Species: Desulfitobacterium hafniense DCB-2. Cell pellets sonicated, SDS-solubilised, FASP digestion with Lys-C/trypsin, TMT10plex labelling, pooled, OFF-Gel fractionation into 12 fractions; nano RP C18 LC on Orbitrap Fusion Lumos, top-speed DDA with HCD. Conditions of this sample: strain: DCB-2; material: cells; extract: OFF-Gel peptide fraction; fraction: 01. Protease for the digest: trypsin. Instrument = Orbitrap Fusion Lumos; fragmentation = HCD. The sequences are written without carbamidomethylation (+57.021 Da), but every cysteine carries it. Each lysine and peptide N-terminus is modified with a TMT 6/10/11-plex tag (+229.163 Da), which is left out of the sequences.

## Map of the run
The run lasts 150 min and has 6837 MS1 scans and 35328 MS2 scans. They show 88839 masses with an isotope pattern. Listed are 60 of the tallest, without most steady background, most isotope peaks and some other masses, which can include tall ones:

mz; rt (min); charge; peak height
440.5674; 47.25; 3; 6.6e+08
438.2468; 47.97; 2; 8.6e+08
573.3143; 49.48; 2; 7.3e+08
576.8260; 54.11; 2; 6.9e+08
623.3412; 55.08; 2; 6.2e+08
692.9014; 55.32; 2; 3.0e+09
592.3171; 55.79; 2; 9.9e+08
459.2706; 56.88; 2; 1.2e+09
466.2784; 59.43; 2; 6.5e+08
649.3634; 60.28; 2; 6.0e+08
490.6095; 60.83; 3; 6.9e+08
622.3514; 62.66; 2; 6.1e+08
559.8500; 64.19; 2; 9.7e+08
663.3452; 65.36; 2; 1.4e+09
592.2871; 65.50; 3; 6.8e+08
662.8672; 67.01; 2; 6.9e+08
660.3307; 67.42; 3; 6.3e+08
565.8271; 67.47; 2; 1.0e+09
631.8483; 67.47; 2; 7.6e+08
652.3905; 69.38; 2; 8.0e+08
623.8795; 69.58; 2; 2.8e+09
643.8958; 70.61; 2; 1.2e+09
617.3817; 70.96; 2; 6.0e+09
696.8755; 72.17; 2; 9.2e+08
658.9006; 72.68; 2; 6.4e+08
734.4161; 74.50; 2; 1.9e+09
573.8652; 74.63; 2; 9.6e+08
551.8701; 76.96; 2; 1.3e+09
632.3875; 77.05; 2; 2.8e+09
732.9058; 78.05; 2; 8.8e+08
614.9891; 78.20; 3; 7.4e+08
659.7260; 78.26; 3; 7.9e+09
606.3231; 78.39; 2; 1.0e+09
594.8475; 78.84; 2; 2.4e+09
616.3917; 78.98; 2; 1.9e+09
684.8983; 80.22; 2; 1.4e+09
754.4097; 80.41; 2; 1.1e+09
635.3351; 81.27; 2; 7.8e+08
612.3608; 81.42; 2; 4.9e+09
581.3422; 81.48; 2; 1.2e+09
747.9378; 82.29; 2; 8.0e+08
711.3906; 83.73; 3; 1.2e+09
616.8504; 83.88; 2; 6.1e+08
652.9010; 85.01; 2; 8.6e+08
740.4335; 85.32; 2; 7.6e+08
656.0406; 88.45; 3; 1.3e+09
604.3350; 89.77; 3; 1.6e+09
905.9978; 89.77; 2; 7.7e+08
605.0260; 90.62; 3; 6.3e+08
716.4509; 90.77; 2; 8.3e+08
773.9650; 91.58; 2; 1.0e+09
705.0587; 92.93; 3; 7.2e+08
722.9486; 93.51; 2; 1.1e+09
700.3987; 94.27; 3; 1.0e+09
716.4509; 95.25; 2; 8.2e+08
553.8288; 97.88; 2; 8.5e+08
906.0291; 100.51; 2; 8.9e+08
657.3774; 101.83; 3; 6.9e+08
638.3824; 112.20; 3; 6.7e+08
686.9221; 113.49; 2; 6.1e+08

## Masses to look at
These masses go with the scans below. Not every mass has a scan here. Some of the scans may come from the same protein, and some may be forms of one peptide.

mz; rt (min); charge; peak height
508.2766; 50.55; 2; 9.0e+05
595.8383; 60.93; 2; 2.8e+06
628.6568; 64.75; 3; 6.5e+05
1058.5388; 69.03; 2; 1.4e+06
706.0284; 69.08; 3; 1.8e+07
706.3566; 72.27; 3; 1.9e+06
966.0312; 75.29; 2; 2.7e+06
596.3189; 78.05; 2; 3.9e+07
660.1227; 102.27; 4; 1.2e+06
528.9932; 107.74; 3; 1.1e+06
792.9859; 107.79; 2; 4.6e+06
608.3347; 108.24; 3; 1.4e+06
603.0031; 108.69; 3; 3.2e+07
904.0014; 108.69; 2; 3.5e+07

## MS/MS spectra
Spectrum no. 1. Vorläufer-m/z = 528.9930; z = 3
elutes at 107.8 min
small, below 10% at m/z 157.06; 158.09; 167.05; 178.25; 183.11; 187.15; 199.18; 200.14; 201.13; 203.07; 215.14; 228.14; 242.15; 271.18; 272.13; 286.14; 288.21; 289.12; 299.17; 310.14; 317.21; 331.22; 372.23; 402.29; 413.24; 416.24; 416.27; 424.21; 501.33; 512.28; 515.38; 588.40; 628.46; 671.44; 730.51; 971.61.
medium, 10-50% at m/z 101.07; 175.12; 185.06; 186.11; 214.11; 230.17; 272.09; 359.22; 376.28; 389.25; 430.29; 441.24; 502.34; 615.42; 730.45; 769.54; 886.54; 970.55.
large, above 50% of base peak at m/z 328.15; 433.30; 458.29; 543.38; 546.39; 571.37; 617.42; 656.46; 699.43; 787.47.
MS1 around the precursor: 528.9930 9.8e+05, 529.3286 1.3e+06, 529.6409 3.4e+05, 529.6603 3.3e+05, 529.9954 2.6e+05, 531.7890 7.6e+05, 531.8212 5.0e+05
Shortlist: {"EVIQVGDIITLR": 0.99}
Source protein: Peptidase M42 family protein (Dhaf_2768, B8FX73)
Explained peaks: 543.38 [a3], 458.29 [b2], 571.37 [b3], 699.43 [b4], 787.47 [y7], 430.29 [a2], 502.34 [y4], 359.22 [b1], 615.42 [y5], 886.54 [y8], 175.12 [y1], 230.17 [whole tag], 389.25 [y3], 730.45 [y6], 970.55 [b7], 101.07 [immonium Q], 228.14 [QV internal], 200.14 [QV-CO internal], 271.18 [y2-NH3], 671.44 [a4], 215.14 [IT internal], 286.14 [GDI internal], 272.13 [VGD internal], 372.23 [y3-NH3], 187.15 [IT-CO internal], 331.22 [a1], 288.21 [y2], 158.09 [y1-NH3], 242.15 [IQ internal]

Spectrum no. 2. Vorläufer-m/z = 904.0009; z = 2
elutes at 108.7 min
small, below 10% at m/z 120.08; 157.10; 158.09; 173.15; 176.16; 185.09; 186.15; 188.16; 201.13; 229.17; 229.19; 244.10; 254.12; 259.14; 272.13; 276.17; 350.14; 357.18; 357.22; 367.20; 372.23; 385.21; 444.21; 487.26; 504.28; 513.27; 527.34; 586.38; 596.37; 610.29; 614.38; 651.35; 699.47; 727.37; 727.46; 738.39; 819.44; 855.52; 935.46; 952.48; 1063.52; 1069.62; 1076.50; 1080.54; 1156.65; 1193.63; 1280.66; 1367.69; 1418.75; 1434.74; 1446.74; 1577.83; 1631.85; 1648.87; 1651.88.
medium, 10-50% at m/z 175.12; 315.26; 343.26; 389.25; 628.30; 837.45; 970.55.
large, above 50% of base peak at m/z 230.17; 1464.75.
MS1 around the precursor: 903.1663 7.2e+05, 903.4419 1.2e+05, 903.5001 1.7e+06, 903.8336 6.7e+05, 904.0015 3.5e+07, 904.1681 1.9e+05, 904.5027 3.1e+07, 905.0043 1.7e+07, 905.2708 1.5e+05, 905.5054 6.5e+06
Shortlist: {"LPSSLQDVSFDLTR": 0.99}
Source protein: CRISPR-associated protein, CT1132 family (Dhaf_3938, B8FSG4)
Explained peaks: 230.17 [whole tag], 1464.75 [y13], 315.26 [a1], 837.45 [y7], 389.25 [y3], 343.26 [b1], 970.55 [b7], 175.12 [y1], 628.30 [PSSLQD internal], 614.38 [b4], 952.48 [y8], 738.39 [y6], 1446.74 [y13-H2O], 1367.69 [y12], 727.46 [b5], 1080.54 [y9], 254.12 [PSS-H2O internal], 259.14 [y2-NH3], 350.14 [SFD internal], 1280.66 [y11], 513.27 [PSSLQ internal], 1193.63 [y10], 272.13 [PSS internal], 1418.75 [b11], 504.28 [y4], 244.10 [QD internal], 276.17 [y2], 855.52 [b6], 527.34 [b3], 158.09 [y1-NH3], 487.26 [y4-NH3], 1069.62 [b8], 1063.52 [y9-NH3], 596.37 [b4-H2O], 651.35 [y5], 699.47 [a5], 385.21 [PSSL internal], 819.44 [y7-H2O], 372.23 [y3-NH3], 1156.65 [b9], 120.08 [immonium F], 586.38 [a4], 357.18 [LQD internal], 185.09 [PS internal], 935.46 [y8-NH3], 444.21 [SLQD internal], 201.13 [SL internal], 157.10 [PS-CO internal]

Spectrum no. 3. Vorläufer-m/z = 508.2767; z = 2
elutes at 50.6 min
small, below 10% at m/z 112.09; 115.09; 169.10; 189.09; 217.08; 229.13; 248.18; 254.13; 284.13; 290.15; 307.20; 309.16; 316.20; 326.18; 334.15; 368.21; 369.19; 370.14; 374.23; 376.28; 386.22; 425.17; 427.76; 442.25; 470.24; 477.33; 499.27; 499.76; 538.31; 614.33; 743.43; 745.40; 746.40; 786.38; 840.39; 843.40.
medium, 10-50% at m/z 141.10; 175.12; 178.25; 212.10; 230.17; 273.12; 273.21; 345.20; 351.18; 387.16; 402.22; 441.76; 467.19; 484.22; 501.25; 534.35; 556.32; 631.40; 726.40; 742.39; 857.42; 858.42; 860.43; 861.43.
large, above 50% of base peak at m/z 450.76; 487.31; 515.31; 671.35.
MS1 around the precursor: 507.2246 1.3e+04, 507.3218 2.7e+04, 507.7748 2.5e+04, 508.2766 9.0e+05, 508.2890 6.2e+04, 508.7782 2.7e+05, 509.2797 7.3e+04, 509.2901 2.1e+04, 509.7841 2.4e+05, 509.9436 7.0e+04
Shortlist: {"DGIPNRD": 0.95}
Source protein: CRISPR-associated protein, CT1132 family (Dhaf_3938, B8FSG4)
Explained peaks: 515.31 [b3], 671.35 [y6], 487.31 [a3], 402.22 [b2], 484.22 [y4-NH3], 345.20 [b1], 230.17 [whole tag], 501.25 [y4], 212.10 [PN internal], 273.12 [y2-NH3], 441.76 [b6++], 726.40 [b5], 387.16 [y3-NH3], 374.23 [a2], 290.15 [y2], 112.09 [immonium R-NH3], 499.27 [prec-H2O++], 368.21 [PNR internal], 614.33 [y5], 499.76 [prec-NH3++]

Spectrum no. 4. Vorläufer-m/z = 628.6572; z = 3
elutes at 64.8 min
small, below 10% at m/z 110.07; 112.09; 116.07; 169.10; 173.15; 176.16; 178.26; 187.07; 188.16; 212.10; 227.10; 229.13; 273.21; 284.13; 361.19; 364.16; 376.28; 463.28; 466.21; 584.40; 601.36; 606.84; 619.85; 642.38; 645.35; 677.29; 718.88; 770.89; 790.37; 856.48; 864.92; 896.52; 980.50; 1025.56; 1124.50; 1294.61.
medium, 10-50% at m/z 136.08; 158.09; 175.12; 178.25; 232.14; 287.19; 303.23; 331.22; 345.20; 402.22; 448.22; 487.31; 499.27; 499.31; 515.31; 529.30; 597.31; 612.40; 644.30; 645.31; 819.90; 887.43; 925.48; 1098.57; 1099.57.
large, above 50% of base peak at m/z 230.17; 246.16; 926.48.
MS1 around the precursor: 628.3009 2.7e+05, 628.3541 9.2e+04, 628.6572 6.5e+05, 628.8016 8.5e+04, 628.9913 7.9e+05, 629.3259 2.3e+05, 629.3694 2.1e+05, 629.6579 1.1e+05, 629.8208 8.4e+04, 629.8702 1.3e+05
Compared with scan 3, this peptide measures about 868.41 Da heavier. Recurring here: that scan's b1, b2 and b3.
Shortlist: {"DGIPNRDPLNDSDAR": 0.99}
Source protein: CRISPR-associated protein, CT1132 family (Dhaf_3938, B8FSG4)
Explained peaks: 246.16 [y2], 230.17 [whole tag], 515.31 [b3], 175.12 [y1], 887.43 [y8], 499.27 [b7++], 487.31 [a3], 819.90 [b13++], 402.22 [b2], 345.20 [b1], 158.09 [y1-NH3], 448.22 [y4], 361.19 [y3], 229.13 [y2-NH3], 718.88 [b11++], 980.50 [b7-NH3], 112.09 [immonium R-NH3], 677.29 [y6], 790.37 [y7]

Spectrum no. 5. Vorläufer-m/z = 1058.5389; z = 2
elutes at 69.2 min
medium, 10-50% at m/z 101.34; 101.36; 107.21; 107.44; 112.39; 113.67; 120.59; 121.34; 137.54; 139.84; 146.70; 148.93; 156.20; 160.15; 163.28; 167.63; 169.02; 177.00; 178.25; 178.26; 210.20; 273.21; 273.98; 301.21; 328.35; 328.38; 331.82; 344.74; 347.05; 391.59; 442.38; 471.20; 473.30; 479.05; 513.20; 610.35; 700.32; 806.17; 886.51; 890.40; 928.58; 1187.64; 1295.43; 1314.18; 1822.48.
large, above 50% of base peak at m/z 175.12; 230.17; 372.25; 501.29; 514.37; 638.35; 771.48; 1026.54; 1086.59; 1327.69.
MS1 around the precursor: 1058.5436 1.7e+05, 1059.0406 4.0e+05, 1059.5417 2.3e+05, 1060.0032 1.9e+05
Shortlist: {"AAEHSGM[Oxidation]TAEDQELLLR": 0.99}
Source protein: CRISPR-associated protein, CT1132 family (Dhaf_3938, B8FSG4)
Explained peaks: 771.48 [y6], 230.17 [whole tag], 1086.59 [y9], 501.29 [b3], 1026.54 [prec-CH4SO++], 372.25 [b2], 175.12 [y1], 638.35 [b4], 514.37 [y4], 1327.69 [y12-CH4SO], 610.35 [a4], 301.21 [b1], 273.21 [a1], 473.30 [a3], 886.51 [y7], 1187.64 [y10]

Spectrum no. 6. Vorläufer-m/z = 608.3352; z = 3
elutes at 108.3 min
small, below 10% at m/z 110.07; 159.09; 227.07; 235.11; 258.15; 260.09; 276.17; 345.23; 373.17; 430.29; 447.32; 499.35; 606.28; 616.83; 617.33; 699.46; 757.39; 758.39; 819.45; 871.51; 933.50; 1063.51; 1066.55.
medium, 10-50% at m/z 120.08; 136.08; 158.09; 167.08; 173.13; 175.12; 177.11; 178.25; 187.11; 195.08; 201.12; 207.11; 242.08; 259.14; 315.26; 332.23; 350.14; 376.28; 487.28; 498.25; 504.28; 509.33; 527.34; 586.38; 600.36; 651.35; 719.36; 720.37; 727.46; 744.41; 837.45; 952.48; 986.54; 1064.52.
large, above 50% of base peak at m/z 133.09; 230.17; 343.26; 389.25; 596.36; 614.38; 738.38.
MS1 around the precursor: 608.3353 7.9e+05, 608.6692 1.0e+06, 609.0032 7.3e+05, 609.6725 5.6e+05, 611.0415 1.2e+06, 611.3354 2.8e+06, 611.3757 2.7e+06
Shortlist: unknown

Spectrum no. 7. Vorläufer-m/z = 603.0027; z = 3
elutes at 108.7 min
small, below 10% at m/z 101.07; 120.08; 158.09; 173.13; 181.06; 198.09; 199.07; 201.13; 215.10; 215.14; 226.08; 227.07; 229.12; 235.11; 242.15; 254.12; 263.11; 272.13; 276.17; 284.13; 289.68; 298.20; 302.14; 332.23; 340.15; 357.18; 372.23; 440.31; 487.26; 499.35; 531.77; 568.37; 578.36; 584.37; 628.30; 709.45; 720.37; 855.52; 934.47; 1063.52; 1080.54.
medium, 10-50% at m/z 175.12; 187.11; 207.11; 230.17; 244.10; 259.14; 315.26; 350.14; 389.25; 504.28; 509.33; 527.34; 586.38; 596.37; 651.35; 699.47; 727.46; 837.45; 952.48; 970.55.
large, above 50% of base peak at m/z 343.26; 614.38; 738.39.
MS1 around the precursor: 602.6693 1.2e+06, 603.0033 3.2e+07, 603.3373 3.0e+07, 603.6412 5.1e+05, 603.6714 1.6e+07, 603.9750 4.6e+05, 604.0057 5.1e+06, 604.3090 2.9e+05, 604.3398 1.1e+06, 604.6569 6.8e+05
Same neutral mass as scan 2, in a different charge state and at about the same time. The peaks in common include that scan's y2, y3, y4, y5, y6, y7, y8 and y9.
Shortlist: {"LPSSLQDVSFDLTR": 0.99}
Source protein: CRISPR-associated protein, CT1132 family (Dhaf_3938, B8FSG4)
Explained peaks: 614.38 [b4], 738.39 [y6], 343.26 [b1], 596.37 [b4-H2O], 389.25 [y3], 952.48 [y8], 727.46 [b5], 837.45 [y7], 651.35 [y5], 970.55 [b7], 586.38 [a4], 175.12 [y1], 230.17 [whole tag], 527.34 [b3], 350.14 [SFD internal], 315.26 [a1], 504.28 [y4], 244.10 [QD internal], 699.47 [a5], 187.11 [VS internal], 509.33 [b3-H2O], 259.14 [y2-NH3], 207.11 [SF-CO internal], 1063.52 [y9-NH3], 1080.54 [y9], 101.07 [immonium Q], 276.17 [y2], 120.08 [immonium F], 235.11 [SF internal], 855.52 [b6], 709.45 [b5-H2O], 201.13 [SL internal], 173.13 [SL-CO internal], 242.15 [LQ internal], 158.09 [y1-NH3], 372.23 [y3-NH3], 499.35 [a3], 357.18 [LQD internal], 628.30 [PSSLQD internal], 263.11 [FD internal], 487.26 [y4-NH3], 440.31 [b2], 720.37 [y6-H2O], 254.12 [PSS-H2O internal], 531.77 [y9-H2O++], 215.10 [DV internal], 302.14 [DVS internal], 215.14 [LT internal], 934.47 [y8-H2O], 284.13 [DVS-H2O internal], 272.13 [PSS internal], 229.12 [DL internal]

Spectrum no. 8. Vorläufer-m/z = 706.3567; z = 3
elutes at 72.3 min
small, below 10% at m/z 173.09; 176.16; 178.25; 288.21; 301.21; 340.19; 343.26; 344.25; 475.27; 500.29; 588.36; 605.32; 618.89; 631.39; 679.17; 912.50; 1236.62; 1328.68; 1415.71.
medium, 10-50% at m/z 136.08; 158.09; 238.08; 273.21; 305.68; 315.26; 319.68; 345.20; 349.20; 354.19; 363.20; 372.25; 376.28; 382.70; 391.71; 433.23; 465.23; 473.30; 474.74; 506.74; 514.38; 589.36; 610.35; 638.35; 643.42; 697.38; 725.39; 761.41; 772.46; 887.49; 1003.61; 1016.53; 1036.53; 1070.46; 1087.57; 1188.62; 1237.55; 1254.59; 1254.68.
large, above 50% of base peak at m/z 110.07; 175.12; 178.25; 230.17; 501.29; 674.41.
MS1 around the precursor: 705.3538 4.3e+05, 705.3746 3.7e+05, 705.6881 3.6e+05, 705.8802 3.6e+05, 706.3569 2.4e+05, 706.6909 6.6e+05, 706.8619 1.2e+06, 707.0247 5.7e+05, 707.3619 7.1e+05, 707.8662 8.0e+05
Compared with scan 5, this peptide measures about 0.99 Da heavier. Shared peaks include that scan's b1, b2, b3, b4, y1 and y4. Moved by the same mass: scan 5's y6 to 772.46, y7 to 887.49, y9 to 1087.57, y10 to 1188.62.
Shortlist: {"AAEHSGM[Oxidation]TAEDQ[Deamidated]ELLLR": 0.99}
Source protein: CRISPR-associated protein, CT1132 family (Dhaf_3938, B8FSG4)
Explained peaks: 230.17 [whole tag], 501.29 [b3], 110.07 [immonium H], 175.12 [y1], 1087.57 [y9], 382.70 [b6-H2O++], 772.46 [y6], 319.68 [b4++], 1188.62 [y10], 1016.53 [y8], 887.49 [y7], 391.71 [b6++], 506.74 [b8-H2O++], 638.35 [b4], 514.38 [y4], 372.25 [b2], 354.19 [b5-H2O++], 273.21 [a1], 473.30 [a3], 465.23 [b7++], 363.20 [b5++], 643.42 [y5], 158.09 [y1-NH3], 725.39 [b5], 610.35 [a4], 288.21 [y2], 1328.68 [y12-CH4SO], 344.25 [a2], 301.21 [b1], 173.09 [TA internal], 1415.71 [y13-CH4SO]

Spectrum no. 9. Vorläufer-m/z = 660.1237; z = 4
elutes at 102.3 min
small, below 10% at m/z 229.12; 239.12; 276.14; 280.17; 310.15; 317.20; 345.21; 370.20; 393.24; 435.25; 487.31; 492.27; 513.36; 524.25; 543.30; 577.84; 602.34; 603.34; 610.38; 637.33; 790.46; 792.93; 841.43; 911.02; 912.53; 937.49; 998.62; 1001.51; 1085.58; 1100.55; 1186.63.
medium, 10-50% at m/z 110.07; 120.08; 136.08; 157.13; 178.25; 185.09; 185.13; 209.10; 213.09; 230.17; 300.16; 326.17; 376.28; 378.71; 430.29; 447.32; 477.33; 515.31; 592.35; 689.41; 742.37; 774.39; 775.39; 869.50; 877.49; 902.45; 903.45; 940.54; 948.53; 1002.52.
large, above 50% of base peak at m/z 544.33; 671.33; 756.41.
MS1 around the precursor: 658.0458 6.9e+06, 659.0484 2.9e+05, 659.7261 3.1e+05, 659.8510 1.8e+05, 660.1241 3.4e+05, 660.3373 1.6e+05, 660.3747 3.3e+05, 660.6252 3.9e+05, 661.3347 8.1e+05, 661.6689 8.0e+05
Shortlist: {"SLNPDLAIAIDVTHASTPDTK": 0.99}
Source protein: Peptidase M42 family protein (Dhaf_2768, B8FX73)
Explained peaks: 756.41 [b5], 544.33 [b3], 689.41 [y4], 230.17 [whole tag], 376.28 [y1], 940.54 [b7], 213.09 [PD internal], 477.33 [y2], 877.49 [y6], 948.53 [y7], 869.50 [b6], 110.07 [immonium H], 209.10 [HA internal], 157.13 [LA-CO internal], 326.17 [PDL internal], 430.29 [b2], 185.09 [PD-CO internal], 592.35 [y3], 185.13 [LA internal], 300.16 [DLA internal], 790.46 [y5], 1085.58 [y8], 239.12 [TH internal], 543.30 [y8++], 317.20 [b1], 345.21 [y4++], 792.93 [y13++], 1186.63 [y9], 229.12 [DL internal], 310.15 [THA internal]

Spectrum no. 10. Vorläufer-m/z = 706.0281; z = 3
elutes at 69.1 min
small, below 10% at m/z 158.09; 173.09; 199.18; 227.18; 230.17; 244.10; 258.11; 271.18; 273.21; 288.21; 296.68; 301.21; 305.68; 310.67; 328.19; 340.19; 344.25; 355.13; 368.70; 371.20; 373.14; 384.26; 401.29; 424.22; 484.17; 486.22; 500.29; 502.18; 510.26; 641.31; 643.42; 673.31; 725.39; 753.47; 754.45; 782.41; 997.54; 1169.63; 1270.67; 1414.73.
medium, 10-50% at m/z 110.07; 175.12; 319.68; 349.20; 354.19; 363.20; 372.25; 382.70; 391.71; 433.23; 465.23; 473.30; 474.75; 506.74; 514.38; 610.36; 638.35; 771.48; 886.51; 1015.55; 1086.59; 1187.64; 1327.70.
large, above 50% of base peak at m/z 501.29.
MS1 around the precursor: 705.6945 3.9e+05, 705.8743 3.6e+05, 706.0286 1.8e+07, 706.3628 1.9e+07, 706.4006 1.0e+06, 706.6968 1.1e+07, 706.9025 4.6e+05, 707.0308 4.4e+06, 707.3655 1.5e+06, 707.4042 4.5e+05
The same neutral mass as scan 5, at another charge and at about the same time. Shared peaks include scan 5's b3, b4, y1, y4, y6, y7, y9 and y10.
Shortlist: {"AAEHSGM[Oxidation]TAEDQELLLR": 0.99}
Source protein: CRISPR-associated protein, CT1132 family (Dhaf_3938, B8FSG4)
Explained peaks: 501.29 [b3], 110.07 [immonium H], 319.68 [b4++], 771.48 [y6], 1086.59 [y9], 382.70 [b6-H2O++], 391.71 [b6++], 1015.55 [y8], 175.12 [y1], 886.51 [y7], 473.30 [a3], 638.35 [b4], 372.25 [b2], 363.20 [b5++], 1187.64 [y10], 354.19 [b5-H2O++], 514.38 [y4], 610.36 [a4], 465.23 [b7++], 506.74 [b8-H2O++], 1327.70 [y12-CH4SO], 301.21 [b1], 230.17 [whole tag], 754.45 [y6-NH3], 643.42 [y5], 401.29 [y3], 782.41 [b6], 373.14 [EDQ internal], 725.39 [b5], 288.21 [y2], 997.54 [y8-H2O], 1414.73 [y13-CH4SO], 1270.67 [y11-CH4SO], 271.18 [y2-NH3], 344.25 [a2], 244.10 [DQ internal], 258.11 [QE internal], 1169.63 [y10-H2O], 273.21 [a1], 310.67 [b4-H2O++], 158.09 [y1-NH3], 355.13 [EDQ-H2O internal], 753.47 [y6-H2O], 371.20 [QEL internal], 486.22 [DQEL internal], 227.18 [LL internal], 673.31 [b11++], 199.18 [LL-CO internal], 384.26 [y3-NH3], 502.18 [EDQE internal], 173.09 [TA internal]

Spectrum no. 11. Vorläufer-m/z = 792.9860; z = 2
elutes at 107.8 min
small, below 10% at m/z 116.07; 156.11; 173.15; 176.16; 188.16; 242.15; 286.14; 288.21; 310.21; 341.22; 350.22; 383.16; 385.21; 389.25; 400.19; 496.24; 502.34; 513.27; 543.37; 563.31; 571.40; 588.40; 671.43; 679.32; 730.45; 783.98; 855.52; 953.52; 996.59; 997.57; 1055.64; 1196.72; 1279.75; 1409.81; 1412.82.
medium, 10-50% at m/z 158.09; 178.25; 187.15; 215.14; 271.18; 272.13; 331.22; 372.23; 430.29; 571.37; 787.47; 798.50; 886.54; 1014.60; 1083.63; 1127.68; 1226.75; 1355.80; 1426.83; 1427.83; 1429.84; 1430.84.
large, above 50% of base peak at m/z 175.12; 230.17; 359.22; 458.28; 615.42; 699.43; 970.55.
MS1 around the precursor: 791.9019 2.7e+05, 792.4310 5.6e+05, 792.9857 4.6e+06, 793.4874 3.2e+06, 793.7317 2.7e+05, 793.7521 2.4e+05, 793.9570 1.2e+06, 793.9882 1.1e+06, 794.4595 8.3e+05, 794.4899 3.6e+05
The same neutral mass as scan 1, in a different charge state and at about the same time. Recurring here: scan 1's y1, y2, y3, y4, y5, y6, y7 and y8.
Shortlist: {"EVIQVGDIITLR": 0.99}
Source protein: Peptidase M42 family protein (Dhaf_2768, B8FX73)
Explained peaks: 970.55 [b7], 615.42 [y5], 359.22 [b1], 458.28 [b2], 699.43 [b4], 230.17 [whole tag], 175.12 [y1], 571.37 [b3], 331.22 [a1], 1127.68 [y10], 1226.75 [y11], 1014.60 [y9], 430.29 [a2], 1083.63 [b8], 886.54 [y8], 798.50 [b5], 787.47 [y7], 187.15 [IT-CO internal], 215.14 [IT internal], 271.18 [y2-NH3], 372.23 [y3-NH3], 158.09 [y1-NH3], 272.13 [VGD internal], 997.57 [y9-NH3], 671.43 [a4], 341.22 [VIQ internal], 502.34 [y4], 288.21 [y2], 543.37 [a3], 389.25 [y3], 400.19 [QVGD internal], 242.15 [IQ internal], 855.52 [b6], 996.59 [y9-H2O], 783.98 [prec-H2O++], 1196.72 [b9], 953.52 [b7-NH3], 286.14 [GDI internal], 385.21 [VGDI internal], 730.45 [y6], 1279.75 [b10-H2O], 1055.64 [a8]

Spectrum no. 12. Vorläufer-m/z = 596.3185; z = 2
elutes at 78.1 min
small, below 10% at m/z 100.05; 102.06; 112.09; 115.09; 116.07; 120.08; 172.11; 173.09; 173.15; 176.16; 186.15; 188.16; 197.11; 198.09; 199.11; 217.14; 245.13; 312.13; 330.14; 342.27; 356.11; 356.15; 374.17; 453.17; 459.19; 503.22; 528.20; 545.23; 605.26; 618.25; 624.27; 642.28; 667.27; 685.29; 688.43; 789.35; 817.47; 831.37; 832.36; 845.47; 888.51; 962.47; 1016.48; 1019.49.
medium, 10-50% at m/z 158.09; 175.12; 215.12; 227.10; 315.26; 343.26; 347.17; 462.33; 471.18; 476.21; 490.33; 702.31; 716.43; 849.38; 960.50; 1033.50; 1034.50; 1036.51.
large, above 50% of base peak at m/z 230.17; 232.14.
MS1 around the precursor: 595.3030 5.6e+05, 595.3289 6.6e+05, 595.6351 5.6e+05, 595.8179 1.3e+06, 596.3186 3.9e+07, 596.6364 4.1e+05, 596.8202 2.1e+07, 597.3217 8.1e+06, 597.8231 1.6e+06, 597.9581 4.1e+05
Shortlist: {"LFPEEDGR": 0.99}
Source protein: CRISPR-associated protein, CT1132 family (Dhaf_3938, B8FSG4)
Explained peaks: 232.14 [y2], 230.17 [whole tag], 490.33 [b2], 343.26 [b1], 315.26 [a1], 702.31 [y6], 849.38 [y7], 960.50 [b6], 158.09 [y1-NH3], 716.43 [b4], 175.12 [y1], 347.17 [y3], 462.33 [a2], 215.12 [y2-NH3], 471.18 [PEED internal], 476.21 [y4], 227.10 [PE internal], 356.15 [PEE internal], 685.29 [y6-NH3], 845.47 [b5], 688.43 [a4], 199.11 [PE-CO internal], 330.14 [y3-NH3], 817.47 [a5], 120.08 [immonium F], 112.09 [immonium R-NH3], 832.36 [y7-NH3], 245.13 [FP internal], 374.17 [FPE internal], 605.26 [y5], 217.14 [FP-CO internal], 503.22 [FPEE internal], 102.06 [immonium E], 831.37 [y7-H2O], 528.20 [PEEDG internal], 459.19 [y4-NH3]

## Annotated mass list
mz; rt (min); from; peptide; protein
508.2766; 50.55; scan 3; DGIPNRD; CRISPR-associated protein, CT1132 family (B8FSG4)
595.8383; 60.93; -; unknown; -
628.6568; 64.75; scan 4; DGIPNRDPLNDSDAR; CRISPR-associated protein, CT1132 family (B8FSG4)
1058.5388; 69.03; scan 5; AAEHSGM[Oxidation]TAEDQELLLR; CRISPR-associated protein, CT1132 family (B8FSG4)
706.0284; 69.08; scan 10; AAEHSGM[Oxidation]TAEDQELLLR; CRISPR-associated protein, CT1132 family (B8FSG4)
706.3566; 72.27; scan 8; AAEHSGM[Oxidation]TAEDQ[Deamidated]ELLLR; CRISPR-associated protein, CT1132 family (B8FSG4)
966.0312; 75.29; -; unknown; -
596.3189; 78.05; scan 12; LFPEEDGR; CRISPR-associated protein, CT1132 family (B8FSG4)
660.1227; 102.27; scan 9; SLNPDLAIAIDVTHASTPDTK; Peptidase M42 family protein (B8FX73)
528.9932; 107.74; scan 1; EVIQVGDIITLR; Peptidase M42 family protein (B8FX73)
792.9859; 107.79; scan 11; EVIQVGDIITLR; Peptidase M42 family protein (B8FX73)
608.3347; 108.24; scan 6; unknown; -
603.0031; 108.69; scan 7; LPSSLQDVSFDLTR; CRISPR-associated protein, CT1132 family (B8FSG4)
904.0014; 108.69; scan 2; LPSSLQDVSFDLTR; CRISPR-associated protein, CT1132 family (B8FSG4)

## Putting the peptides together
- Scans 1, 9 and 11: 2 peptides of Peptidase M42 family protein (Dhaf_2768, B8FX73). These scans cover residues 151-162 and 224-244 of its 353 residues.
- Scans 2, 3, 4, 5, 7, 8, 10 and 12: 5 peptides of CRISPR-associated protein, CT1132 family (Dhaf_3938, B8FSG4). These scans cover residues 14-28, 30-37, 194-210 and 266-279 of its 316 residues.